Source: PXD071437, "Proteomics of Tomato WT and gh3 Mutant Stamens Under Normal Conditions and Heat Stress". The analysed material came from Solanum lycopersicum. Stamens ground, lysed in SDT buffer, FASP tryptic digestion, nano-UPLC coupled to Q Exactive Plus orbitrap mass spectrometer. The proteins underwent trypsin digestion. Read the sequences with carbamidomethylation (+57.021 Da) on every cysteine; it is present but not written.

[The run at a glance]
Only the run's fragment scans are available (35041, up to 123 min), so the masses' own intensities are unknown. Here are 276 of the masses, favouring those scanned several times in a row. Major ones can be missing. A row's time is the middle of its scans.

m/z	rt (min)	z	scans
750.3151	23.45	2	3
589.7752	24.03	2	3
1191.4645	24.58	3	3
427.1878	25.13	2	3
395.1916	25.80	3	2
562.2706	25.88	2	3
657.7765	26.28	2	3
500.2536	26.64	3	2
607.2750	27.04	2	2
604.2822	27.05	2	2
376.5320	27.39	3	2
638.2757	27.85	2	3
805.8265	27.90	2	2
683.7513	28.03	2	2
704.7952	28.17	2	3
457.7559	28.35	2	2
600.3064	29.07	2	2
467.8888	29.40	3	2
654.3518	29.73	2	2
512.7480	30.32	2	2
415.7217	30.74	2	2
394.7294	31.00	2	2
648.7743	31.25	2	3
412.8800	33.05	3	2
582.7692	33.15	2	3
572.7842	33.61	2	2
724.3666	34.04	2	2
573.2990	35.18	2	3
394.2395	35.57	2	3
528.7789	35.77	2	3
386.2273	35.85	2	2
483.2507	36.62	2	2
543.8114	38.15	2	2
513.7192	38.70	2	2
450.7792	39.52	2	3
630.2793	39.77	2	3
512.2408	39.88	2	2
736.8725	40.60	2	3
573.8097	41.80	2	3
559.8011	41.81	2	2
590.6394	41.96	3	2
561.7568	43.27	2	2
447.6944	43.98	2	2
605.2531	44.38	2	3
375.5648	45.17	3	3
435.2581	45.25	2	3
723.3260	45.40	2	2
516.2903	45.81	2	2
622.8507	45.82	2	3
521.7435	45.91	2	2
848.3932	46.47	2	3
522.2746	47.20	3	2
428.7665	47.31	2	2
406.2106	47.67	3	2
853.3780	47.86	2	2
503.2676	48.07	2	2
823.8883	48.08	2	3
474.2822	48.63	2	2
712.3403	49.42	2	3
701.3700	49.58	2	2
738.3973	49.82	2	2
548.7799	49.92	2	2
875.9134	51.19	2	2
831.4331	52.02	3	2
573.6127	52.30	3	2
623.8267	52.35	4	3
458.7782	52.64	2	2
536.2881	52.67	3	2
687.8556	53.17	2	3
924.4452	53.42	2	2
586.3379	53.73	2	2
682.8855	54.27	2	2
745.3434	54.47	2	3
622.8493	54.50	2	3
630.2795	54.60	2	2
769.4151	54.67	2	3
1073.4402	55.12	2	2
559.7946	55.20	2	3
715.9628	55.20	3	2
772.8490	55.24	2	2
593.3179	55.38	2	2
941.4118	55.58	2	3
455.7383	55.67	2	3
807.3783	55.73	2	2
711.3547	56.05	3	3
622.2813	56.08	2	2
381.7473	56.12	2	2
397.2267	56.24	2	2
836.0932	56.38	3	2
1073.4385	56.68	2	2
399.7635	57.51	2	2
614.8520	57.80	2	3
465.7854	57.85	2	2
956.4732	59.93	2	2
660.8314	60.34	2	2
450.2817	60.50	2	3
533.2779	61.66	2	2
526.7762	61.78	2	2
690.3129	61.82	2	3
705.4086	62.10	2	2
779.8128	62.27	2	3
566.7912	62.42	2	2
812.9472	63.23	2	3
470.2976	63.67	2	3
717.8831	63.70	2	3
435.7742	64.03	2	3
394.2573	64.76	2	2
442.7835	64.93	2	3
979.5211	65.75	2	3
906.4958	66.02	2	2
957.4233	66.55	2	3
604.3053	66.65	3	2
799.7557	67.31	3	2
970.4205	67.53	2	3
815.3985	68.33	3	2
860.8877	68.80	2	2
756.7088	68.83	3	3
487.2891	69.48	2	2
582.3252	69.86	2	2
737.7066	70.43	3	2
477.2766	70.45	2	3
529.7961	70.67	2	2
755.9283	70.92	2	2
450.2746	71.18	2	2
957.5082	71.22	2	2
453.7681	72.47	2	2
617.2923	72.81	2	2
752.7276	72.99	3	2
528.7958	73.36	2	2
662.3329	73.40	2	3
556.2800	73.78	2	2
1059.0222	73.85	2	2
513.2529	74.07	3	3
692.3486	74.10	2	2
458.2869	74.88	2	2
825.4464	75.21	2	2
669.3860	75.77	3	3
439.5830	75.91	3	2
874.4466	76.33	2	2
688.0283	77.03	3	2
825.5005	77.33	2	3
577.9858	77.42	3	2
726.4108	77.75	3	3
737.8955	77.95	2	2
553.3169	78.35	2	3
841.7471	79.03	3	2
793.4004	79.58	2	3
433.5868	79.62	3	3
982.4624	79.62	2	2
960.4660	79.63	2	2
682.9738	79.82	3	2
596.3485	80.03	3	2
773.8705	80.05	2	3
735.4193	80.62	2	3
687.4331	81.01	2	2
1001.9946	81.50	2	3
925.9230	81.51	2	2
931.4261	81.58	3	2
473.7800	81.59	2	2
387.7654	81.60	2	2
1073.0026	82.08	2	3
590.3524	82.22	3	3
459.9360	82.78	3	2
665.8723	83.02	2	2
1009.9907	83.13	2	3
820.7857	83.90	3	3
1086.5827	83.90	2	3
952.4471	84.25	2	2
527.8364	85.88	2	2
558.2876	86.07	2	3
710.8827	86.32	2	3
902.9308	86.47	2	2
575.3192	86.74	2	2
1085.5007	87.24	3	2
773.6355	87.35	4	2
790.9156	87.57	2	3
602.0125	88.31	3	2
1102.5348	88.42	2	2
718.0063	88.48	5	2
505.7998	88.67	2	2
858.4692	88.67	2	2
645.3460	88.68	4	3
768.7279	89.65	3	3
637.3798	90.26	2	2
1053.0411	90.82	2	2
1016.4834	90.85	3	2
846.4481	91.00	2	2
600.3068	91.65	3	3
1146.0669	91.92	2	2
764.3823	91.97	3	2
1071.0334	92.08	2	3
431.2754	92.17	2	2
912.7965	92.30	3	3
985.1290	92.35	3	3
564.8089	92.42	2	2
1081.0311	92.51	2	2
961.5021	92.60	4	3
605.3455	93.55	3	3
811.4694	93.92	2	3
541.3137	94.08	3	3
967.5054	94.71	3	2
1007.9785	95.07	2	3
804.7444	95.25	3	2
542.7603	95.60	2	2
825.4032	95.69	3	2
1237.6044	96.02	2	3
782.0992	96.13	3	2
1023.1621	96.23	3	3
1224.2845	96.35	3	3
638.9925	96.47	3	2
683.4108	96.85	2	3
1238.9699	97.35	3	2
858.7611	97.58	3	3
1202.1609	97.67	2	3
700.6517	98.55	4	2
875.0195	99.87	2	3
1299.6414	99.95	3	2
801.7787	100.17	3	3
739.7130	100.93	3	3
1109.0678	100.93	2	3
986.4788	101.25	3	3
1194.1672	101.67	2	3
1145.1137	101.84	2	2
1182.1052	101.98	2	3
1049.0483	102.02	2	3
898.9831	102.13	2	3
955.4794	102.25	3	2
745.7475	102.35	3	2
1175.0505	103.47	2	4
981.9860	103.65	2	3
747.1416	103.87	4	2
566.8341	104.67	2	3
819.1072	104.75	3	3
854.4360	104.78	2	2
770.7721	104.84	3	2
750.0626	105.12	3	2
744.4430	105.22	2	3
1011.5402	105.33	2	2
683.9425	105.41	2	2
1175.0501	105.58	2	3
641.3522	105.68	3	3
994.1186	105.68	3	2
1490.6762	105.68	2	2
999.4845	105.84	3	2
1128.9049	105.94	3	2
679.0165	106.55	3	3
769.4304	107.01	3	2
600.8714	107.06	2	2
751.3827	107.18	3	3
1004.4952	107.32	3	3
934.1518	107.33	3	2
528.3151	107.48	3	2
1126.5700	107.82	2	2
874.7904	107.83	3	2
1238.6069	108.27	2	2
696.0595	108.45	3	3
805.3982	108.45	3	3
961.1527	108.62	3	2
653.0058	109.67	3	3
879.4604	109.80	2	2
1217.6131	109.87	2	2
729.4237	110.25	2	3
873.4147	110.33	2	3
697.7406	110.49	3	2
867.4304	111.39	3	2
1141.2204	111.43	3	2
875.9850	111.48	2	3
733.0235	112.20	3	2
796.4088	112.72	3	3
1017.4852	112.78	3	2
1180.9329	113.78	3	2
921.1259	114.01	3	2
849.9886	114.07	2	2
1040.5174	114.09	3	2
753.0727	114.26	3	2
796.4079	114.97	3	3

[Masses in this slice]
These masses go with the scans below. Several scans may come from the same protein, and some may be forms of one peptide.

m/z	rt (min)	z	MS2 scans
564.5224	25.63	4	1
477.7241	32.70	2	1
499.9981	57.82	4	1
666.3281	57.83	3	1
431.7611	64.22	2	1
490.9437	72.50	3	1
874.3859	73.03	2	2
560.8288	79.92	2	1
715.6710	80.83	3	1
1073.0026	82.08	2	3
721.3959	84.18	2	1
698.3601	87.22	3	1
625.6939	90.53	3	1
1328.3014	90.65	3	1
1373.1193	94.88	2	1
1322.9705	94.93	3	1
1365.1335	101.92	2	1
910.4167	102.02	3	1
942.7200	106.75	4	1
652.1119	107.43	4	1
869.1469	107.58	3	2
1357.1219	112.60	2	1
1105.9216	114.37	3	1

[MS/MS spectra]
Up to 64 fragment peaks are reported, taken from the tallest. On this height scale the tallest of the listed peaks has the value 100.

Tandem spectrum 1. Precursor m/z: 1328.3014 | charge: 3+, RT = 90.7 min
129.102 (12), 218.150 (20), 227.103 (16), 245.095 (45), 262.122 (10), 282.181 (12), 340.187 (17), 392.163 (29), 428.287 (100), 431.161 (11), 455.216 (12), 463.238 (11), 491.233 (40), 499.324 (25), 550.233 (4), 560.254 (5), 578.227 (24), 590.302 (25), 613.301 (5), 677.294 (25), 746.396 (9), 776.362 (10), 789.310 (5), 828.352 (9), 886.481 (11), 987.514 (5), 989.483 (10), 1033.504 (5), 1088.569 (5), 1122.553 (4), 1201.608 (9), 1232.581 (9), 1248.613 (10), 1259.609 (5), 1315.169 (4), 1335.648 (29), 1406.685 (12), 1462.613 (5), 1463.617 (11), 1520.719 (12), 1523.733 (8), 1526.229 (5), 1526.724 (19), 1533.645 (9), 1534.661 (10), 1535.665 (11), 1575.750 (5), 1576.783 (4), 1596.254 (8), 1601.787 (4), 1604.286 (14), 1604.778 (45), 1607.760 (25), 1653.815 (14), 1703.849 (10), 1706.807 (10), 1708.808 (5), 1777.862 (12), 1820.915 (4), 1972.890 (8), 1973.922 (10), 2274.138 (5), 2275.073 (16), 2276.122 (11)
Proposed sequence: DAPM[+15.9949]FVVGVNENEYKPELDIVSNASCTTNCLAPLAK
Certainty: firm
From: Glyceraldehyde-3-phosphate dehydrogenase (GAPC2, A0A3Q7GDG7)
What each peak is:
* 428.287 = y4
* 245.095 = PM[+15.9949] internal
* 1604.778 = y29++ iso1
* 491.233 = PM[+15.9949]FV internal
* 1335.648 = y12
* 392.163 = PM[+15.9949]F internal
* 590.302 = PM[+15.9949]FVV internal
* 677.294 = b6
* 1607.760 = y15
* 499.324 = y5
* 578.227 = b5
* 218.150 = y2
* 340.187 = PEL internal
* 227.103 = PE internal
* 1653.815 = y30++
* 1604.286 = y29++
* 129.102 = y1-H2O
* 455.216 = PELD internal
* 1520.719 = y14
* 282.181 = LAP internal
* 1406.685 = y13
* 431.161 = b4
* 886.481 = y8
* 1248.613 = y11
* 776.362 = b7
* 1706.807 = y16
* 1201.608 = y22++
* 1088.569 = y10
* 613.301 = b6-CH4SO
* 1575.750 = y28++
* 1526.229 = y27++
* 987.514 = y9
* 2274.138 = y21
* 550.233 = a5

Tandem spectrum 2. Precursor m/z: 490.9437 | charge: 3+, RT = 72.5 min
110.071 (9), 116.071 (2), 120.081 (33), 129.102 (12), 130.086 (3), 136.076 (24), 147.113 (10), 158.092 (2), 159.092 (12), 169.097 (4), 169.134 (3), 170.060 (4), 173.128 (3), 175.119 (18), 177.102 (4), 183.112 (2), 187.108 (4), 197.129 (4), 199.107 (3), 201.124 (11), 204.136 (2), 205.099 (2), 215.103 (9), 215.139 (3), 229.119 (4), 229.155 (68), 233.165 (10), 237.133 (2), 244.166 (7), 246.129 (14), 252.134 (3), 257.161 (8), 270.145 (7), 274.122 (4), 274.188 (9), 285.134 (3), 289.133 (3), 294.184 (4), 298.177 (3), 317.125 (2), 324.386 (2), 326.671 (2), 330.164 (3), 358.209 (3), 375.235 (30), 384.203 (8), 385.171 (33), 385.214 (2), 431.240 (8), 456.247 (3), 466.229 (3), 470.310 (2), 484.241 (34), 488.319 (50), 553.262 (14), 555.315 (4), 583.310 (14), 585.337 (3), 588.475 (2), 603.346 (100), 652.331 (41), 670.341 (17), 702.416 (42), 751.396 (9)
Proposed sequence: VPTADVSVVDLTVR
Certainty: firm
From: Glyceraldehyde-3-phosphate dehydrogenase (GAPC2, A0A3Q7GDG7)
What each peak is:
* 603.346 = y5
* 488.319 = y4
* 702.416 = y6
* 652.331 = b7-H2O
* 484.241 = b5
* 385.171 = PTAD internal
* 375.235 = y3
* 175.119 = y1
* 670.341 = b7
* 583.310 = b6
* 201.124 = TV internal
* 751.396 = b8-H2O
* 215.103 = DV internal
* 274.188 = y2
* 257.161 = y2-NH3
* 270.145 = PTA internal
* 197.129 = b2
* 169.097 = VS-H2O internal
* 229.119 = DL internal
* 187.108 = VS internal
* 555.315 = a6
* 252.134 = PTA-H2O internal
* 466.229 = b5-H2O
* 169.134 = a2
* 456.247 = a5
* 330.164 = DLT internal
* 173.128 = TV-CO internal
* 215.139 = LT internal
* 358.209 = y3-NH3
* 199.107 = PT internal
* 298.177 = b3
* 585.337 = y5-H2O
* 183.112 = TV-H2O internal
* 470.310 = y4-H2O
* 158.092 = y1-NH3

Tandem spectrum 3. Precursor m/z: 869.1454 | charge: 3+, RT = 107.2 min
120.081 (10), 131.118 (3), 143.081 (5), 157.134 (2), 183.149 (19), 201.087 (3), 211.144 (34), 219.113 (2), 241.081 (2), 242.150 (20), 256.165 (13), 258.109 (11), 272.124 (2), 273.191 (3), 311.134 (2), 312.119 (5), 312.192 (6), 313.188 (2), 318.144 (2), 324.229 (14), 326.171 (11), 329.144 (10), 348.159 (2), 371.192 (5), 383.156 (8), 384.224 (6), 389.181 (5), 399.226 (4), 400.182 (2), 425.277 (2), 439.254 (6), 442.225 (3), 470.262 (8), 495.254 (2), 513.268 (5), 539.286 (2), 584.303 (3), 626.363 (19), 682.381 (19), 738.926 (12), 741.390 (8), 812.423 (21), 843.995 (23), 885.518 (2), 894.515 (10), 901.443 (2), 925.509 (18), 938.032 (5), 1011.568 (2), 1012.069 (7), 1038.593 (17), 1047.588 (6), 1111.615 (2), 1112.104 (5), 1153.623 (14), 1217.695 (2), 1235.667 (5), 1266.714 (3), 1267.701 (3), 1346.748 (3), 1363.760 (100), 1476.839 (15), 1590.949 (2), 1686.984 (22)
Proposed sequence: AALQEAFSTPILPLDILADRPPEK
Certainty: firm
From: Translocon-associated protein subunit beta (A0A3Q7G0J8)
What each peak is:
* 1363.760 = y12
* 211.144 = PI internal
* 843.995 = y15++
* 1686.984 = y15
* 812.423 = y7
* 242.150 = LQ internal
* 682.381 = y12++
* 183.149 = PI-CO internal
* 626.363 = y5
* 925.509 = y8
* 1038.593 = y9
* 1476.839 = y13
* 1153.623 = y10
* 324.229 = PIL internal
* 256.165 = b3
* 738.926 = y13++
* 326.171 = PLD internal
* 258.109 = QE internal
* 120.081 = Imm-F
* 894.515 = y16++
* 329.144 = QEA internal
* 741.390 = y6
* 470.262 = y4
* 384.224 = b4
* 312.192 = TPI internal
* 439.254 = LPLD internal
* 143.081 = b2
* 938.032 = y17++
* 513.268 = b5
* 371.192 = LQE internal
* 399.226 = STPI internal
* 1266.714 = y11
* 201.087 = EA internal
* 1267.701 = y23++
* 1346.748 = y12-NH3
* 584.303 = b6
* 313.188 = ALQ internal
* 1011.568 = y18++
* 1111.615 = y20++
* 425.277 = TPIL internal
* 495.254 = b5-H2O
* 219.113 = AF internal
* 885.518 = y16-H2O++
* 311.134 = QEA-H2O internal
* 901.443 = b9-H2O
* 348.159 = EAF internal

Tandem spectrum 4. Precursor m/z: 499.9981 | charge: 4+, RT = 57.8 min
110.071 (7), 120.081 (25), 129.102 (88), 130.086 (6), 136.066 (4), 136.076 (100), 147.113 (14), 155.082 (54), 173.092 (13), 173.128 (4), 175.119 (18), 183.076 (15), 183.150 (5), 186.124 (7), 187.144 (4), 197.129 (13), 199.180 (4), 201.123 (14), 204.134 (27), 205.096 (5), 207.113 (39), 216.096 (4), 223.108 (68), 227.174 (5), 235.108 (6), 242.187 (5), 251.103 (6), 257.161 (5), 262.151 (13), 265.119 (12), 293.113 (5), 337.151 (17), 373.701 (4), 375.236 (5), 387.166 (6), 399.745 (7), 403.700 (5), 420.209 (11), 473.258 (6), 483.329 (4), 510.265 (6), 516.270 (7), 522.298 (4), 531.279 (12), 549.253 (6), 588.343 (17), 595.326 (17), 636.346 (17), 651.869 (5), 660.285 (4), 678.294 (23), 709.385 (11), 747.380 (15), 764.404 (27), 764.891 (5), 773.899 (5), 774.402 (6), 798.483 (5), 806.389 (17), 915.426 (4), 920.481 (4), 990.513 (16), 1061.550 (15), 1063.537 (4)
Proposed sequence: EASYEDIKAAIKEESEGK
Certainty: firm
From: Glyceraldehyde-3-phosphate dehydrogenase (GAPC2, A0A3Q7GDG7)
What each peak is:
* 136.076 = Imm-Y
* 129.102 = y1-H2O
* 204.134 = y2
* 678.294 = y6
* 595.326 = y11++
* 806.389 = y7
* 990.513 = y9
* 1061.550 = y10
* 183.076 = b2-H2O
* 147.113 = y1
* 173.092 = a2
* 531.279 = y10++
* 420.209 = y4
* 709.385 = y13++
* 186.124 = y2-H2O
* 516.270 = y14+++
* 774.402 = y14++ iso1
* 549.253 = y5
* 473.258 = y13+++
* 130.086 = y1-NH3
* 651.869 = y12++
* 773.899 = y14++
* 403.700 = y7++
* 764.891 = y14-H2O++
* 660.285 = y6-H2O

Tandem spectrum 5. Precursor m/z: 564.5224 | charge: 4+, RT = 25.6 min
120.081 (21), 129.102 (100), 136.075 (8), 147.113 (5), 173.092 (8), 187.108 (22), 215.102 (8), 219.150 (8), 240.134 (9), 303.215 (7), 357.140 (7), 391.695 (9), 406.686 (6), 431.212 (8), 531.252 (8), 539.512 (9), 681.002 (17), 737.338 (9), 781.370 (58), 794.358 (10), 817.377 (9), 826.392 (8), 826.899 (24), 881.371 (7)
Proposed sequence: no peptide assigned

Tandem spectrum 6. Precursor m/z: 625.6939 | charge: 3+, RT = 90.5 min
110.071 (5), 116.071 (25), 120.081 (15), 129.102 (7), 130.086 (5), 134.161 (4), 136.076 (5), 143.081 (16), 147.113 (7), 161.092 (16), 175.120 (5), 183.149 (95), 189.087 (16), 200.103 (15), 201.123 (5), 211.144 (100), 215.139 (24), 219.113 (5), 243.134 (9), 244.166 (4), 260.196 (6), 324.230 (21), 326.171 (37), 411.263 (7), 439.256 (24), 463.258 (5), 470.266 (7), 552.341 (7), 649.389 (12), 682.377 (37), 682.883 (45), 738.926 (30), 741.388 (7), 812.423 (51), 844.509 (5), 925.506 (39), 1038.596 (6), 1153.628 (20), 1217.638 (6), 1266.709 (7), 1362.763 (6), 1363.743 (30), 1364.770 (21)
Compared with scan 3, the neutral mass is about 730.35 Da lighter. The peaks in common include scan 3's y7, y8, y9, y10, y11, y12, y12++ and y13++.
Proposed sequence: STPILPLDILADRPPEK
Certainty: firm
From: Translocon-associated protein subunit beta (A0A3Q7G0J8)
What each peak is:
* 812.423 = y7
* 682.883 = y12++ iso1
* 925.506 = y8
* 326.171 = PLD internal
* 682.377 = y12++
* 1363.743 = y12
* 738.926 = y13++
* 439.256 = LPLD internal
* 324.230 = PIL internal
* 1153.628 = y10
* 161.092 = a2
* 189.087 = b2
* 649.389 = PILPLD internal
* 129.102 = y1-H2O
* 147.113 = y1
* 552.341 = PLDIL internal
* 470.266 = y4
* 1266.709 = y11
* 741.388 = y6
* 1038.596 = y9
* 463.258 = y8++
* 130.086 = y1-NH3

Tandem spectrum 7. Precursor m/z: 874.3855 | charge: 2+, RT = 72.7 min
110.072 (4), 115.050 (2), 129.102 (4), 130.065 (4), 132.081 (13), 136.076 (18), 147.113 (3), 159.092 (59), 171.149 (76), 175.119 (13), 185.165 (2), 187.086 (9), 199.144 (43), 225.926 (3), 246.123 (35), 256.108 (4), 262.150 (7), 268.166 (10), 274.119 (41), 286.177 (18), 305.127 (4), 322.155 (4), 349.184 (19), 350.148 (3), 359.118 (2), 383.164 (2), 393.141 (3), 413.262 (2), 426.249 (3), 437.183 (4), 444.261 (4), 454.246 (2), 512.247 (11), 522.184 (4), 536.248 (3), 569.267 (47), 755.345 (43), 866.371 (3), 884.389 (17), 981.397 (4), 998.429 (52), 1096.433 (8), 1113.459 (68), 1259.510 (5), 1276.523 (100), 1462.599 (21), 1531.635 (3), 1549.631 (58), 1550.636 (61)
Proposed sequence: VVSWYDNEWGYSSR
Certainty: firm
From: Glyceraldehyde-3-phosphate dehydrogenase (GAPC2, A0A3Q7GDG7)
What each peak is:
* 1276.523 = y10
* 171.149 = a2
* 1113.459 = y9
* 1550.636 = y12 iso1
* 159.092 = Imm-W
* 1549.631 = y12
* 998.429 = y8
* 569.267 = y5
* 199.144 = b2
* 755.345 = y6
* 274.119 = SW internal
* 246.123 = SW-CO internal
* 1462.599 = y11
* 349.184 = y3
* 286.177 = b3
* 136.076 = Imm-Y
* 884.389 = y7
* 175.119 = y1
* 512.247 = y4
* 268.166 = b3-H2O
* 1096.433 = y9-NH3
* 262.150 = y2
* 322.155 = WY-CO internal
* 437.183 = SWY internal
* 256.108 = SW-H2O internal
* 981.397 = y8-NH3
* 522.184 = YDNE internal
* 393.141 = YDN internal
* 866.371 = y7-H2O
* 1531.635 = y12-H2O
* 536.248 = VSWY internal
* 350.148 = WY internal
* 359.118 = DNE internal
* 454.246 = b4-H2O

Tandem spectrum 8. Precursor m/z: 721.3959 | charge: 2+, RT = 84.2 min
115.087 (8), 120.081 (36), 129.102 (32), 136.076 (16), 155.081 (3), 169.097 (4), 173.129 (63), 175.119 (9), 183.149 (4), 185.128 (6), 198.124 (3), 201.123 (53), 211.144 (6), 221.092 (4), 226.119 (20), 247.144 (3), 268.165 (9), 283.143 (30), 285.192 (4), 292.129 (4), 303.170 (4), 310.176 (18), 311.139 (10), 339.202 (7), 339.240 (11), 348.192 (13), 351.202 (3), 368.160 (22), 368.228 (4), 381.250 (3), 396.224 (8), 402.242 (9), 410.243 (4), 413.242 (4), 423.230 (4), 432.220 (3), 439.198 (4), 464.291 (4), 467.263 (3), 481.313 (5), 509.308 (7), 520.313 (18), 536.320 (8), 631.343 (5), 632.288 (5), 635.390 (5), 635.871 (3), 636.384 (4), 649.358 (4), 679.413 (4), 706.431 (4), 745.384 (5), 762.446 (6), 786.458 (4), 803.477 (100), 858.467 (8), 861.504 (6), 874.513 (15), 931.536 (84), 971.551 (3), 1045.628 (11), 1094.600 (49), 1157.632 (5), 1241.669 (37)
Proposed sequence: TVFYGAPAVITFR
Certainty: firm
From: Translocon-associated protein subunit beta (A0A3Q7G0J8)
What each peak is:
* 803.477 = y7
* 931.536 = y9
* 173.129 = a2
* 201.123 = b2
* 1094.600 = y10
* 1241.669 = y11
* 120.081 = Imm-F
* 283.143 = FY-CO internal
* 368.160 = FYG internal
* 226.119 = GAP internal
* 136.076 = Imm-Y
* 874.513 = y8
* 348.192 = b3
* 311.139 = FY internal
* 268.165 = PAV internal
* 175.119 = y1
* 402.242 = y7++
* 536.320 = y4
* 339.202 = APAV internal
* 635.390 = y5
* 706.431 = y6
* 292.129 = YGA internal
* 221.092 = YG internal
* 786.458 = y7-NH3
* 423.230 = y3
* 169.097 = AP internal
* 439.198 = FYGA internal
* 381.250 = PAVI internal
* 247.144 = VF internal

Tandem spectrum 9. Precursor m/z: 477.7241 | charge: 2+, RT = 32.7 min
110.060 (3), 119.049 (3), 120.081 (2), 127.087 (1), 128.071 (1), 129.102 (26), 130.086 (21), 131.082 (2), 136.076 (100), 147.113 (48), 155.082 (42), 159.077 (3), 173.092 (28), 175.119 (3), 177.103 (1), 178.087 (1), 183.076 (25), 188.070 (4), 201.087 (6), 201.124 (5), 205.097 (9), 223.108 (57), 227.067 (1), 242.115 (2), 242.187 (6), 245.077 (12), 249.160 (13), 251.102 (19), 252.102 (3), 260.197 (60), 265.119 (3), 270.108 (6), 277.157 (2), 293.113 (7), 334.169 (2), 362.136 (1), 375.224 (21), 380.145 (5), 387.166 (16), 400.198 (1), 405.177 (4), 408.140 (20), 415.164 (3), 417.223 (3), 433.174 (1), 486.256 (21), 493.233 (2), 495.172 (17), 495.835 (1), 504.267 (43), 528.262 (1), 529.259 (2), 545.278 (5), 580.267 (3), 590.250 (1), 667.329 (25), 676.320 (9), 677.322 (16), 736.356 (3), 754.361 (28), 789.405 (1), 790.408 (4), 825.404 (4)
Proposed sequence: EASYEDIK
Certainty: firm
From: Glyceraldehyde-3-phosphate dehydrogenase (GAPC2, A0A3Q7GDG7)
What each peak is:
* 136.076 = Imm-Y
* 260.197 = y2
* 223.108 = SY-CO internal
* 147.113 = y1
* 504.267 = y4
* 173.092 = a2
* 754.361 = y6
* 129.102 = y1-H2O
* 183.076 = b2-H2O
* 667.329 = y5
* 130.086 = y1-NH3
* 375.224 = y3
* 486.256 = y4-H2O
* 408.140 = YED internal
* 251.102 = SY internal
* 495.172 = SYED internal
* 245.077 = ED internal
* 293.113 = YE internal
* 270.108 = b3-H2O
* 201.087 = b2
* 242.187 = y2-H2O
* 380.145 = SYE internal
* 825.404 = y7
* 736.356 = y6-H2O
* 265.119 = YE-CO internal
* 159.077 = AS internal
* 334.169 = y5++
* 131.082 = AS-CO internal
* 227.067 = ED-H2O internal
* 362.136 = SYE-H2O internal
* 433.174 = b4-H2O
Probable second peptide in the scan: YLMQNGAR, charge 2, m/z 476.74; its peaks: y1 175.119, b2 277.157, y4 417.223, y5 545.278, y6 676.320, y7 789.405

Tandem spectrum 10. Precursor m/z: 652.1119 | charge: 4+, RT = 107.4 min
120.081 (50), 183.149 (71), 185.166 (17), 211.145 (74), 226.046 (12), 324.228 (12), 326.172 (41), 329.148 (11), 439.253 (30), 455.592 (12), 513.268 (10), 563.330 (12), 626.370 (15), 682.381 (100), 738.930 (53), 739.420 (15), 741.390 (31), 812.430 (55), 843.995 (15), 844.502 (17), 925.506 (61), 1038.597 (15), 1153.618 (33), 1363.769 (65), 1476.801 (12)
The same neutral mass as scan 3, at another charge and at about the same time. Shared peaks include scan 3's y7, y8, y9, y10, y12, y12++, y13++ and y15++.
Proposed sequence: AALQEAFSTPILPLDILADRPPEK
Certainty: good
From: Translocon-associated protein subunit beta (A0A3Q7G0J8)
What each peak is:
* 682.381 = y12++
* 211.145 = PI internal
* 183.149 = PI-CO internal
* 1363.769 = y12
* 925.506 = y8
* 812.430 = y7
* 738.930 = y13++
* 120.081 = Imm-F
* 326.172 = PLD internal
* 1153.618 = y10
* 741.390 = y6
* 439.253 = LPLD internal
* 844.502 = y15++ iso1
* 1038.597 = y9
* 843.995 = y15++
* 626.370 = y5
* 324.228 = PIL internal
* 329.148 = QEA internal
* 513.268 = b5

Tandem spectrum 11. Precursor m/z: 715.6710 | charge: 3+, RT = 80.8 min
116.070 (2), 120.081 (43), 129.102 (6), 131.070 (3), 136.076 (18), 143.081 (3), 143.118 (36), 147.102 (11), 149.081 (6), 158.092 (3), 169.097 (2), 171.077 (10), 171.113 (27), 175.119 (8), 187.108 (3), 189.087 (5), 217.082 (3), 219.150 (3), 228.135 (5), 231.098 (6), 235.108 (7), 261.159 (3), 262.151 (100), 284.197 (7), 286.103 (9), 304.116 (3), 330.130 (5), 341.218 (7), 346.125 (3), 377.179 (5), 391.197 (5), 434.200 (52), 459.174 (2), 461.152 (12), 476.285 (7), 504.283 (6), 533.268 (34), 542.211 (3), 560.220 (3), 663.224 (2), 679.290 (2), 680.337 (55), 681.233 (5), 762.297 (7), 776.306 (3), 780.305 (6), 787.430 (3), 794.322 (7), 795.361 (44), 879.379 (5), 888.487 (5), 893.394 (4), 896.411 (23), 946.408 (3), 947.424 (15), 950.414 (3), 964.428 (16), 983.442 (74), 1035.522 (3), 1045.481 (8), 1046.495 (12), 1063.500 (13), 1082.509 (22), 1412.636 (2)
Proposed sequence: GILGYTEDDVVSTDFVGDSR
Certainty: firm
From: Glyceraldehyde-3-phosphate dehydrogenase (GAPC2, A0A3Q7GDG7)
What each peak is:
* 262.151 = y2
* 983.442 = y9
* 680.337 = y6
* 434.200 = y4
* 795.361 = y7
* 120.081 = Imm-F
* 143.118 = a2
* 533.268 = y5
* 171.113 = b2
* 896.411 = y8
* 1082.509 = y10
* 136.076 = Imm-Y
* 964.428 = b9
* 1063.500 = b10
* 461.152 = TEDD internal
* 171.077 = ST-H2O internal
* 286.103 = STD-H2O internal
* 175.119 = y1
* 1045.481 = b10-H2O
* 476.285 = a5
* 284.197 = b3
* 341.218 = b4
* 504.283 = b5
* 231.098 = TE internal
* 879.379 = y8-NH3
* 377.179 = y3
* 189.087 = ST internal
* 330.130 = DDV internal
* 217.082 = TD internal
* 346.125 = TED internal
* 158.092 = y1-NH3
* 304.116 = STD internal
* 946.408 = b9-H2O
* 187.108 = VS internal
* 459.174 = EDDV internal
* 169.097 = VS-H2O internal

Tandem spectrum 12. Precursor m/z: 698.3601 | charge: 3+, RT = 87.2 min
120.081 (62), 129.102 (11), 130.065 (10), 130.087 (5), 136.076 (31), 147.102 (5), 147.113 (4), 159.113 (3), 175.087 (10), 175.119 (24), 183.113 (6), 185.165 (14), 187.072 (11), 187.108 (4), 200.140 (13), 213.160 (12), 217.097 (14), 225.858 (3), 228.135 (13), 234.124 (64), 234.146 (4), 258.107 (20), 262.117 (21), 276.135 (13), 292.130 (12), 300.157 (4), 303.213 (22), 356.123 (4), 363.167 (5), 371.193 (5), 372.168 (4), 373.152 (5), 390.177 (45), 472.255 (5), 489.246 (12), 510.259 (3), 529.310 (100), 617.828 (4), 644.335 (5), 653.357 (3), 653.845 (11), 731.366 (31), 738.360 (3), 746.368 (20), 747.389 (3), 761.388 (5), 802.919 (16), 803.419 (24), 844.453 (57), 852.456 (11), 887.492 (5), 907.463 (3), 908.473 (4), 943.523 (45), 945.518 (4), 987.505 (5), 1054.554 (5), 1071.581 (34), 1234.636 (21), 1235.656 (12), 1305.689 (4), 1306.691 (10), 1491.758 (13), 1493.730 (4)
Proposed sequence: NFQVLGEAYQVLSDPEKR
Certainty: firm
From: J domain-containing protein (LOC101248245, A0A3Q7EUY7)
What each peak is:
* 529.310 = y4
* 234.124 = a2
* 120.081 = Imm-F
* 844.453 = y7
* 390.177 = b3
* 943.523 = y8
* 1071.581 = y9
* 731.366 = y6
* 136.076 = Imm-Y
* 803.419 = y14++ iso1
* 175.119 = y1
* 303.213 = y2
* 1234.636 = y10
* 262.117 = b2
* 746.368 = y13++
* 258.107 = GEA internal
* 802.919 = y14++
* 185.165 = VL-CO internal
* 200.140 = QV-CO internal
* 276.135 = FQ internal
* 1491.758 = y13
* 228.135 = QV internal
* 292.130 = YQ internal
* 489.246 = b4
* 213.160 = VL internal
* 852.456 = y15++
* 187.072 = GE internal
* 373.152 = b3-NH3
* 1054.554 = y9-NH3
* 371.193 = LGEA internal
* 363.167 = AYQ internal
* 644.335 = y5
* 300.157 = LGE internal
* 1305.689 = y11
* 617.828 = y10++
* 372.168 = b3-H2O
* 907.463 = y16-H2O++

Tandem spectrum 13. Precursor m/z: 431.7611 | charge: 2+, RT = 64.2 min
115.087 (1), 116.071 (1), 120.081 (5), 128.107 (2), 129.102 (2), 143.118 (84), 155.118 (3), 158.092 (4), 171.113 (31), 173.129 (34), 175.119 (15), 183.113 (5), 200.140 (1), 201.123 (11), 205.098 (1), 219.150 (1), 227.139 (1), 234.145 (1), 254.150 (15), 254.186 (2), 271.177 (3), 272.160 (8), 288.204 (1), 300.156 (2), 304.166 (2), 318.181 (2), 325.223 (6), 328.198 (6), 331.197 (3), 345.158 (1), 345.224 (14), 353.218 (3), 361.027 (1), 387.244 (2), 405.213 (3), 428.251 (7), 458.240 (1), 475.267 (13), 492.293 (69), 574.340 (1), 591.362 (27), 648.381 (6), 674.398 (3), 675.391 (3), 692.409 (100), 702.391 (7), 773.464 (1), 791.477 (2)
Proposed sequence: AVTVFGIR
Certainty: firm
From: Glyceraldehyde-3-phosphate dehydrogenase (GAPC2, A0A3Q7GDG7)
What each peak is:
* 692.409 = y6
* 143.118 = a2
* 492.293 = y4
* 173.129 = VT-CO internal
* 171.113 = b2
* 591.362 = y5
* 254.150 = b3-H2O
* 175.119 = y1
* 345.224 = y3
* 475.267 = y4-NH3
* 201.123 = VT internal
* 272.160 = b3
* 328.198 = y3-NH3
* 120.081 = Imm-F
* 183.113 = VT-H2O internal
* 158.092 = y1-NH3
* 271.177 = y2-NH3
* 674.398 = y6-H2O
* 405.213 = TVFG internal
* 353.218 = b4-H2O
* 318.181 = FGI internal
* 791.477 = y7
* 304.166 = VFG internal
* 288.204 = y2
* 773.464 = y7-H2O
* 205.098 = FG internal
* 574.340 = y5-NH3

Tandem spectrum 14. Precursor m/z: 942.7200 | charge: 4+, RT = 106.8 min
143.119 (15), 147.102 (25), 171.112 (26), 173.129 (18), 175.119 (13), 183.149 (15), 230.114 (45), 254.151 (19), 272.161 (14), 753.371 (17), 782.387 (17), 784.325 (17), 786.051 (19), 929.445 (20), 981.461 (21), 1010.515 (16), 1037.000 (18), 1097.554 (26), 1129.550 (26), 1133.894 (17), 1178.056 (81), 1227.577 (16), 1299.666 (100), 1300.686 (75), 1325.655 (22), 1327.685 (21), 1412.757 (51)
Proposed sequence: AVTVFGIRNPEDIPWGEAGADFVVESTGVFTDKDK isolated at M+1
Certainty: good
From: Glyceraldehyde-3-phosphate dehydrogenase (GAPC2, A0A3Q7GDG7)
What each peak is:
* 1299.666 = b12
* 1178.056 = y22++
* 1412.757 = b13
* 1097.554 = y10
* 171.112 = b2
* 1325.655 = y12
* 254.151 = b3-H2O
* 753.371 = y6
* 1010.515 = y9
* 143.119 = a2
* 272.161 = b3

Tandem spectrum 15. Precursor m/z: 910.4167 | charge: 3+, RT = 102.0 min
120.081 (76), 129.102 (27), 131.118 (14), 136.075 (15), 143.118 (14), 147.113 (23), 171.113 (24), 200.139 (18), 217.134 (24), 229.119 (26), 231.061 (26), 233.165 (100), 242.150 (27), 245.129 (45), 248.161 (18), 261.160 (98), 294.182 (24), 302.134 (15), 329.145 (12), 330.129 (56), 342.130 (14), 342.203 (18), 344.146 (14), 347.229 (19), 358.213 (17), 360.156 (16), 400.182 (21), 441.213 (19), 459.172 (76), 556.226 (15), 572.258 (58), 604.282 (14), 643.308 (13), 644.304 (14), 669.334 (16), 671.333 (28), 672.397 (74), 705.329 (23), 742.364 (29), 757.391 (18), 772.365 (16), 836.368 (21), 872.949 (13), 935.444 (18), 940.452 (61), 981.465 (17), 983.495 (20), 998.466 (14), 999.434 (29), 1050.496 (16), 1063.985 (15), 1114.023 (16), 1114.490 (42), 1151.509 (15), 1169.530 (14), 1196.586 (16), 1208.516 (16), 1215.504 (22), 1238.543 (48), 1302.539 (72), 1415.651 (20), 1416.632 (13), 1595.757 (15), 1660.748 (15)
Proposed sequence: DDVELVAVNDPFISTDYMTYM[+15.9949]FK
Certainty: firm
From: Glyceraldehyde-3-phosphate dehydrogenase (GAPC2, A0A3Q7GDG7)
What each peak is:
* 120.081 = Imm-F
* 459.172 = b4
* 1302.539 = y10
* 572.258 = b5
* 330.129 = b3
* 1238.543 = y10-CH4SO
* 742.364 = b7
* 999.434 = y7
* 129.102 = y1-H2O
* 231.061 = b2
* 294.182 = y2
* 147.113 = y1
* 705.329 = y5
* 1215.504 = y9
* 400.182 = AVND internal
* 836.368 = y6
* 441.213 = y3
* 342.203 = VEL internal
* 358.213 = PFI internal
* 772.365 = y6-CH4SO
* 360.156 = DPF internal
* 1151.509 = y9-CH4SO
* 136.075 = Imm-Y
* 302.134 = a3
* 344.146 = DVE internal
* 604.282 = y4
* 329.145 = VND internal

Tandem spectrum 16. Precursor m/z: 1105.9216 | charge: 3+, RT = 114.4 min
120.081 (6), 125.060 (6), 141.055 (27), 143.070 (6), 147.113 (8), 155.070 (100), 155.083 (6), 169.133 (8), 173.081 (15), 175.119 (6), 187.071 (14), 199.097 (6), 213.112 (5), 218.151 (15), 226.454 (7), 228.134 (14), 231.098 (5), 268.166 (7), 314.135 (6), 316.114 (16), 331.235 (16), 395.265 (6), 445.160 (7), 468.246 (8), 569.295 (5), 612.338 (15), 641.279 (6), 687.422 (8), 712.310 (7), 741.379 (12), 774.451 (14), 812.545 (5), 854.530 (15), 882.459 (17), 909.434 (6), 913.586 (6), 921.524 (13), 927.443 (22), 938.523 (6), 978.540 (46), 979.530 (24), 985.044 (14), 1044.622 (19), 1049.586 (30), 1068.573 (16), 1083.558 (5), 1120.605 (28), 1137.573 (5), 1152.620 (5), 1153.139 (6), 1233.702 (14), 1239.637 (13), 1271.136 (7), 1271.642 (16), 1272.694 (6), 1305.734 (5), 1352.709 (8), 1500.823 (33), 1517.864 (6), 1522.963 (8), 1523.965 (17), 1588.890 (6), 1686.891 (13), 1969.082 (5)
Proposed sequence: GVAIDGVEGEPLTLTETVTEAIAAGFSGWLLAK
Certainty: good
From: Alpha-D-phosphohexomutase alpha/beta/alpha domain-containing protein (A0A3Q7FUW8)
What each peak is:
* 978.540 = y9
* 1049.586 = y10
* 1120.605 = y11
* 927.443 = b10
* 331.235 = y3
* 316.114 = EGE internal
* 218.151 = y2
* 612.338 = b7
* 1233.702 = y12
* 774.451 = y7
* 228.134 = b3
* 921.524 = y8
* 741.379 = b8
* 147.113 = y1
* 687.422 = y6
* 1352.709 = y26++
* 120.081 = Imm-F
* 909.434 = b10-H2O
* 1137.573 = b12

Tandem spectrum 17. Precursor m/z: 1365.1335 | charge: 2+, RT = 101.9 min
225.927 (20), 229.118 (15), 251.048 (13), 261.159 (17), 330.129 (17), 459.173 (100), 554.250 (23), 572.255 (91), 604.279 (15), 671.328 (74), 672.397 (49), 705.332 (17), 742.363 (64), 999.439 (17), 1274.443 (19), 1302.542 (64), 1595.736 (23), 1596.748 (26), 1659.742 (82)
Same neutral mass as scan 15, in a different charge state and at about the same time. Shared peaks include scan 15's b3, b4, b5, b7, y4, y5, y7 and y10.
Proposed sequence: DDVELVAVNDPFISTDYMTYM[+15.9949]FK
Certainty: good
From: Glyceraldehyde-3-phosphate dehydrogenase (GAPC2, A0A3Q7GDG7)
What each peak is:
* 459.173 = b4
* 572.255 = b5
* 1659.742 = y13
* 671.328 = b6
* 1302.542 = y10
* 742.363 = b7
* 554.250 = b5-H2O
* 999.439 = y7
* 330.129 = b3
* 261.159 = FI internal
* 705.332 = y5
* 604.279 = y4
* 229.118 = VE internal

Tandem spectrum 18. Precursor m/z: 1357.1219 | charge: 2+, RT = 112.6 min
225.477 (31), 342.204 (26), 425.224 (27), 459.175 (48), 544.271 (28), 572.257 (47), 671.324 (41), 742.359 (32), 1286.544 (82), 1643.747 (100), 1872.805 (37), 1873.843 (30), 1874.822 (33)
Compared with scan 15, the neutral mass is about 16.00 Da lighter. The peaks in common include scan 15's b4, b5 and b7. Shifted by that mass: scan 15's y3 to 425.224, y10 to 1286.544.
Proposed sequence: DDVELVAVNDPFISTDYMTYMFK
Certainty: good
From: Glyceraldehyde-3-phosphate dehydrogenase (GAPC2, A0A3Q7GDG7)
What each peak is:
* 1643.747 = y13
* 1286.544 = y10
* 459.175 = b4
* 572.257 = b5
* 671.324 = b6
* 1872.805 = y15
* 742.359 = b7
* 425.224 = y3
* 342.204 = VEL internal

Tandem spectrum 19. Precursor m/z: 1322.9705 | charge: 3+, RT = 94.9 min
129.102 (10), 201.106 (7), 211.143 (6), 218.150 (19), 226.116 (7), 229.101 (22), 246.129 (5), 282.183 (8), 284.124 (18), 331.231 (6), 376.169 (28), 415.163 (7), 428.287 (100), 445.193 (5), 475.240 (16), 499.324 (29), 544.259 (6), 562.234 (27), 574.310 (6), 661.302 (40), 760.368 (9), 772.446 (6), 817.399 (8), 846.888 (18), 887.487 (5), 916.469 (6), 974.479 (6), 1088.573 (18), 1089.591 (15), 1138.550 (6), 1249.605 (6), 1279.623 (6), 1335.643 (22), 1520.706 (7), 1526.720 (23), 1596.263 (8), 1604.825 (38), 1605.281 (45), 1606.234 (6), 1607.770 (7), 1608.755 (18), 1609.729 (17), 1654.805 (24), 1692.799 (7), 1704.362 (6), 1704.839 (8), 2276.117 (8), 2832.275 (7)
Relative to scan 1, the neutral mass is about 15.99 Da lighter. Shared peaks include that scan's y2, y4, y5, y10, y12, y14 and y15. Moved by the same mass: scan 1's b4 to 415.163, b5 to 562.234, b6 to 661.302, b7 to 760.368.
Proposed sequence: DAPMFVVGVNENEYKPELDIVSNASCTTNCLAPLAK
Certainty: good
From: Glyceraldehyde-3-phosphate dehydrogenase (GAPC2, A0A3Q7GDG7)
What each peak is:
* 428.287 = y4
* 661.302 = b6
* 499.324 = y5
* 376.169 = PMF internal
* 562.234 = b5
* 229.101 = PM internal
* 1335.643 = y12
* 218.150 = y2
* 1088.573 = y10
* 284.124 = b3
* 475.240 = PMFV internal
* 129.102 = y1-H2O
* 760.368 = b7
* 817.399 = b8
* 282.183 = LAP internal
* 1607.770 = y15
* 415.163 = b4
* 1520.706 = y14
* 201.106 = PM-CO internal
* 574.310 = PMFVV internal
* 772.446 = y7
* 916.469 = b9
* 331.231 = y3
* 211.143 = PL internal

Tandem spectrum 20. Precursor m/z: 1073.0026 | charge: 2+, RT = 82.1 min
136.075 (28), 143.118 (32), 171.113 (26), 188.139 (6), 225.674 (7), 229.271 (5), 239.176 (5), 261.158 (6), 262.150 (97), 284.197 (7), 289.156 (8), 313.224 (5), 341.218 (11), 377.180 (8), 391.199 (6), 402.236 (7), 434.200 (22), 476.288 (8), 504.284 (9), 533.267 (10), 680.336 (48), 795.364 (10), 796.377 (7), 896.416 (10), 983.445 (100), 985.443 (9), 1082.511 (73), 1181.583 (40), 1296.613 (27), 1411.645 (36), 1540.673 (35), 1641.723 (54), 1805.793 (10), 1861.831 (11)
The same neutral mass as scan 11, in a different charge state. The peaks in common include that scan's y3, y4, y5, y6, y7, y8, y9 and y10.
Proposed sequence: GILGYTEDDVVSTDFVGDSR
Certainty: firm
From: Glyceraldehyde-3-phosphate dehydrogenase (GAPC2, A0A3Q7GDG7)
What each peak is:
* 983.445 = y9
* 262.150 = y2
* 1082.511 = y10
* 1641.723 = y15
* 680.336 = y6
* 1181.583 = y11
* 1411.645 = y13
* 1540.673 = y14
* 143.118 = a2
* 136.075 = Imm-Y
* 1296.613 = y12
* 171.113 = b2
* 434.200 = y4
* 341.218 = b4
* 1861.831 = y17
* 795.364 = y7
* 896.416 = y8
* 533.267 = y5
* 504.284 = b5
* 476.288 = a5
* 377.180 = y3
* 284.197 = b3
* 313.224 = a4

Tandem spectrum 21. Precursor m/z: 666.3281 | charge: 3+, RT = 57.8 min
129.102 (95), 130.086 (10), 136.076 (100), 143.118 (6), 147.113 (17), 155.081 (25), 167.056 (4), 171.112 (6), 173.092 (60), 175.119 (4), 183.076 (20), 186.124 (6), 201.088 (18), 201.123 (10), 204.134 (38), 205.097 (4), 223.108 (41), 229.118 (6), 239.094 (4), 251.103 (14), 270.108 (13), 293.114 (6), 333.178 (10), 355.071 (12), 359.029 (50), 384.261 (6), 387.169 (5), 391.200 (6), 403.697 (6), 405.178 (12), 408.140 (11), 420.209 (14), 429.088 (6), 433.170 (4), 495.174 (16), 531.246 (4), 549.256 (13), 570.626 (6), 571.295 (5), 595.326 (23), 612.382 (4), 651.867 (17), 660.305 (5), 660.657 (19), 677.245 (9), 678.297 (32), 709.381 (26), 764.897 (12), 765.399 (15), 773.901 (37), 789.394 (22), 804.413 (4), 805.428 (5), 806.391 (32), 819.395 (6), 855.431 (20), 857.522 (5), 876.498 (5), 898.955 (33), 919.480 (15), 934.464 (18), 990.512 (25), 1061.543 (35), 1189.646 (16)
The same neutral mass as scan 4, in a different charge state and at about the same time. Shared peaks include that scan's y7, y7++, y9, y10, y11++, y12++, y13++ and y14++.
Proposed sequence: EASYEDIKAAIKEESEGK
Certainty: firm
From: Glyceraldehyde-3-phosphate dehydrogenase (GAPC2, A0A3Q7GDG7)
What each peak is:
* 136.076 = Imm-Y
* 129.102 = y1-H2O
* 173.092 = a2
* 223.108 = SY-CO internal
* 204.134 = y2
* 773.901 = y14++
* 1061.543 = y10
* 898.955 = y16++
* 806.391 = y7
* 678.297 = y6
* 709.381 = y13++
* 990.512 = y9
* 595.326 = y11++
* 789.394 = b14++
* 183.076 = b2-H2O
* 855.431 = y15++
* 660.657 = parent-NH3+++
* 934.464 = y17++
* 201.088 = b2
* 147.113 = y1
* 651.867 = y12++
* 1189.646 = y11
* 495.174 = SYED internal
* 919.480 = y8
* 765.399 = y14-NH3++
* 251.103 = SY internal
* 420.209 = y4
* 549.256 = y5
* 270.108 = b3-H2O
* 764.897 = y14-H2O++
* 408.140 = YED internal
* 130.086 = y1-NH3
* 201.123 = DI-CO internal
* 333.178 = y3
* 677.245 = b6-H2O
* 403.697 = y7++
* 570.626 = y15+++
* 229.118 = DI internal
* 293.114 = YE internal
* 384.261 = IKAA internal
* 186.124 = y2-H2O
* 433.170 = b4-H2O
* 531.246 = y5-H2O

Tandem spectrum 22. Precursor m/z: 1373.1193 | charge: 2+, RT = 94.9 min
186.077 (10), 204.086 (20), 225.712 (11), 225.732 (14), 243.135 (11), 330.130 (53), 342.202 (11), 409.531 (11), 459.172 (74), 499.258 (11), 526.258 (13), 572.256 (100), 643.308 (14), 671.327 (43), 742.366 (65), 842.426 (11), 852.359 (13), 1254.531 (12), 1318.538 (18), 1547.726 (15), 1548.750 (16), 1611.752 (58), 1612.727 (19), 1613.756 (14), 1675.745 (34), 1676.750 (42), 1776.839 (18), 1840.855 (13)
Relative to scan 17, this peptide measures about 15.97 Da heavier. Recurring here: scan 17's b3, b4, b5, b6 and b7. Shifted by that mass: that scan's y10 to 1318.538, y13 to 1675.745.
Proposed sequence: DDVELVAVNDPFISTDYM[+15.9949]TYM[+15.9949]FK
Certainty: good
From: Glyceraldehyde-3-phosphate dehydrogenase (GAPC2, A0A3Q7GDG7)
What each peak is:
* 572.256 = b5
* 459.172 = b4
* 742.366 = b7
* 1611.752 = y13-CH4SO
* 330.130 = b3
* 671.327 = b6
* 1676.750 = y13 iso1
* 1675.745 = y13
* 1318.538 = y10
* 852.359 = y6
* 1254.531 = y10-CH4SO
* 342.202 = VEL internal
* 243.135 = EL internal

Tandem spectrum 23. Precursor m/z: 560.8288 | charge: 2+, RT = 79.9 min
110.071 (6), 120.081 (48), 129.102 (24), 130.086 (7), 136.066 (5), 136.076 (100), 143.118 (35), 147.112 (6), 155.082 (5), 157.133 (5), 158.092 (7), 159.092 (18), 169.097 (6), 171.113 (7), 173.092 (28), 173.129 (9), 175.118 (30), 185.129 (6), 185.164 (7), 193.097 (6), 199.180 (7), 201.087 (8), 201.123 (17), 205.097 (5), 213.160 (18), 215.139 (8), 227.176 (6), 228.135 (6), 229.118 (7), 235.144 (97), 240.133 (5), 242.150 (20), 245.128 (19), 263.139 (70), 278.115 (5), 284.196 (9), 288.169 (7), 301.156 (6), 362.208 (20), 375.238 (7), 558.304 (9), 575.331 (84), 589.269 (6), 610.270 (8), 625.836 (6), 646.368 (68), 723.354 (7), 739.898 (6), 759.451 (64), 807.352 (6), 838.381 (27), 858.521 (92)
Proposed sequence: not identified

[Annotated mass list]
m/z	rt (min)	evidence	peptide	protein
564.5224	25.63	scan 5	unlabelled	-
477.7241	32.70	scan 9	EASYEDIK	GAPC2
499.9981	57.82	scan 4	EASYEDIKAAIKEESEGK	GAPC2
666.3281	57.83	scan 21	EASYEDIKAAIKEESEGK	GAPC2
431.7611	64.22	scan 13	AVTVFGIR	GAPC2
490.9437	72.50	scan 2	VPTADVSVVDLTVR	GAPC2
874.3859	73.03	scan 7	VVSWYDNEWGYSSR	GAPC2
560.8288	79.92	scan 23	unlabelled	-
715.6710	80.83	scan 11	GILGYTEDDVVSTDFVGDSR	GAPC2
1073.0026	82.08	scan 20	GILGYTEDDVVSTDFVGDSR	GAPC2
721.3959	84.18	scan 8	TVFYGAPAVITFR	Translocon-associated protein subunit beta (A0A3Q7G0J8)
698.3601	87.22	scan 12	NFQVLGEAYQVLSDPEKR	J domain-containing protein (A0A3Q7EUY7)
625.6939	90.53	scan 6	STPILPLDILADRPPEK	Translocon-associated protein subunit beta (A0A3Q7G0J8)
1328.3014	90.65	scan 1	DAPM[+15.9949]FVVGVNENEYKPELDIVSNASCTTNCLAPLAK	GAPC2
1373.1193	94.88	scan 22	DDVELVAVNDPFISTDYM[+15.9949]TYM[+15.9949]FK	GAPC2
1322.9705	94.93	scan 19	DAPMFVVGVNENEYKPELDIVSNASCTTNCLAPLAK	GAPC2
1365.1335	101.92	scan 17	DDVELVAVNDPFISTDYMTYM[+15.9949]FK	GAPC2
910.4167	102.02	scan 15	DDVELVAVNDPFISTDYMTYM[+15.9949]FK	GAPC2
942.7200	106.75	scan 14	AVTVFGIRNPEDIPWGEAGADFVVESTGVFTDKDK isolated at M+1	GAPC2
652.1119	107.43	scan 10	AALQEAFSTPILPLDILADRPPEK	Translocon-associated protein subunit beta (A0A3Q7G0J8)
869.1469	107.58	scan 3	AALQEAFSTPILPLDILADRPPEK	Translocon-associated protein subunit beta (A0A3Q7G0J8)
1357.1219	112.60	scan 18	DDVELVAVNDPFISTDYMTYMFK	GAPC2
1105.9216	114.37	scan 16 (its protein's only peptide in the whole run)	GVAIDGVEGEPLTLTETVTEAIAAGFSGWLLAK	Alpha-D-phosphohexomutase alpha/beta/alpha domain-containing protein (A0A3Q7FUW8) (rests on one peptide)

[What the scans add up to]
- Scans 1, 2, 4, 7, 9, 11, 13, 14, 15, 17, 18, 19, 20, 21 and 22: 9 peptides of Glyceraldehyde-3-phosphate dehydrogenase (GAPC2, A0A3Q7GDG7). These scans cover residues 28-50, 77-111, 131-166, 239-252, 256-273, 276-295 and 314-327 of its 338 residues.
- Scans 3, 6, 8 and 10: 3 peptides of Translocon-associated protein subunit beta (A0A3Q7G0J8). These scans cover residues 110-122 and 127-150 of its 211 residues.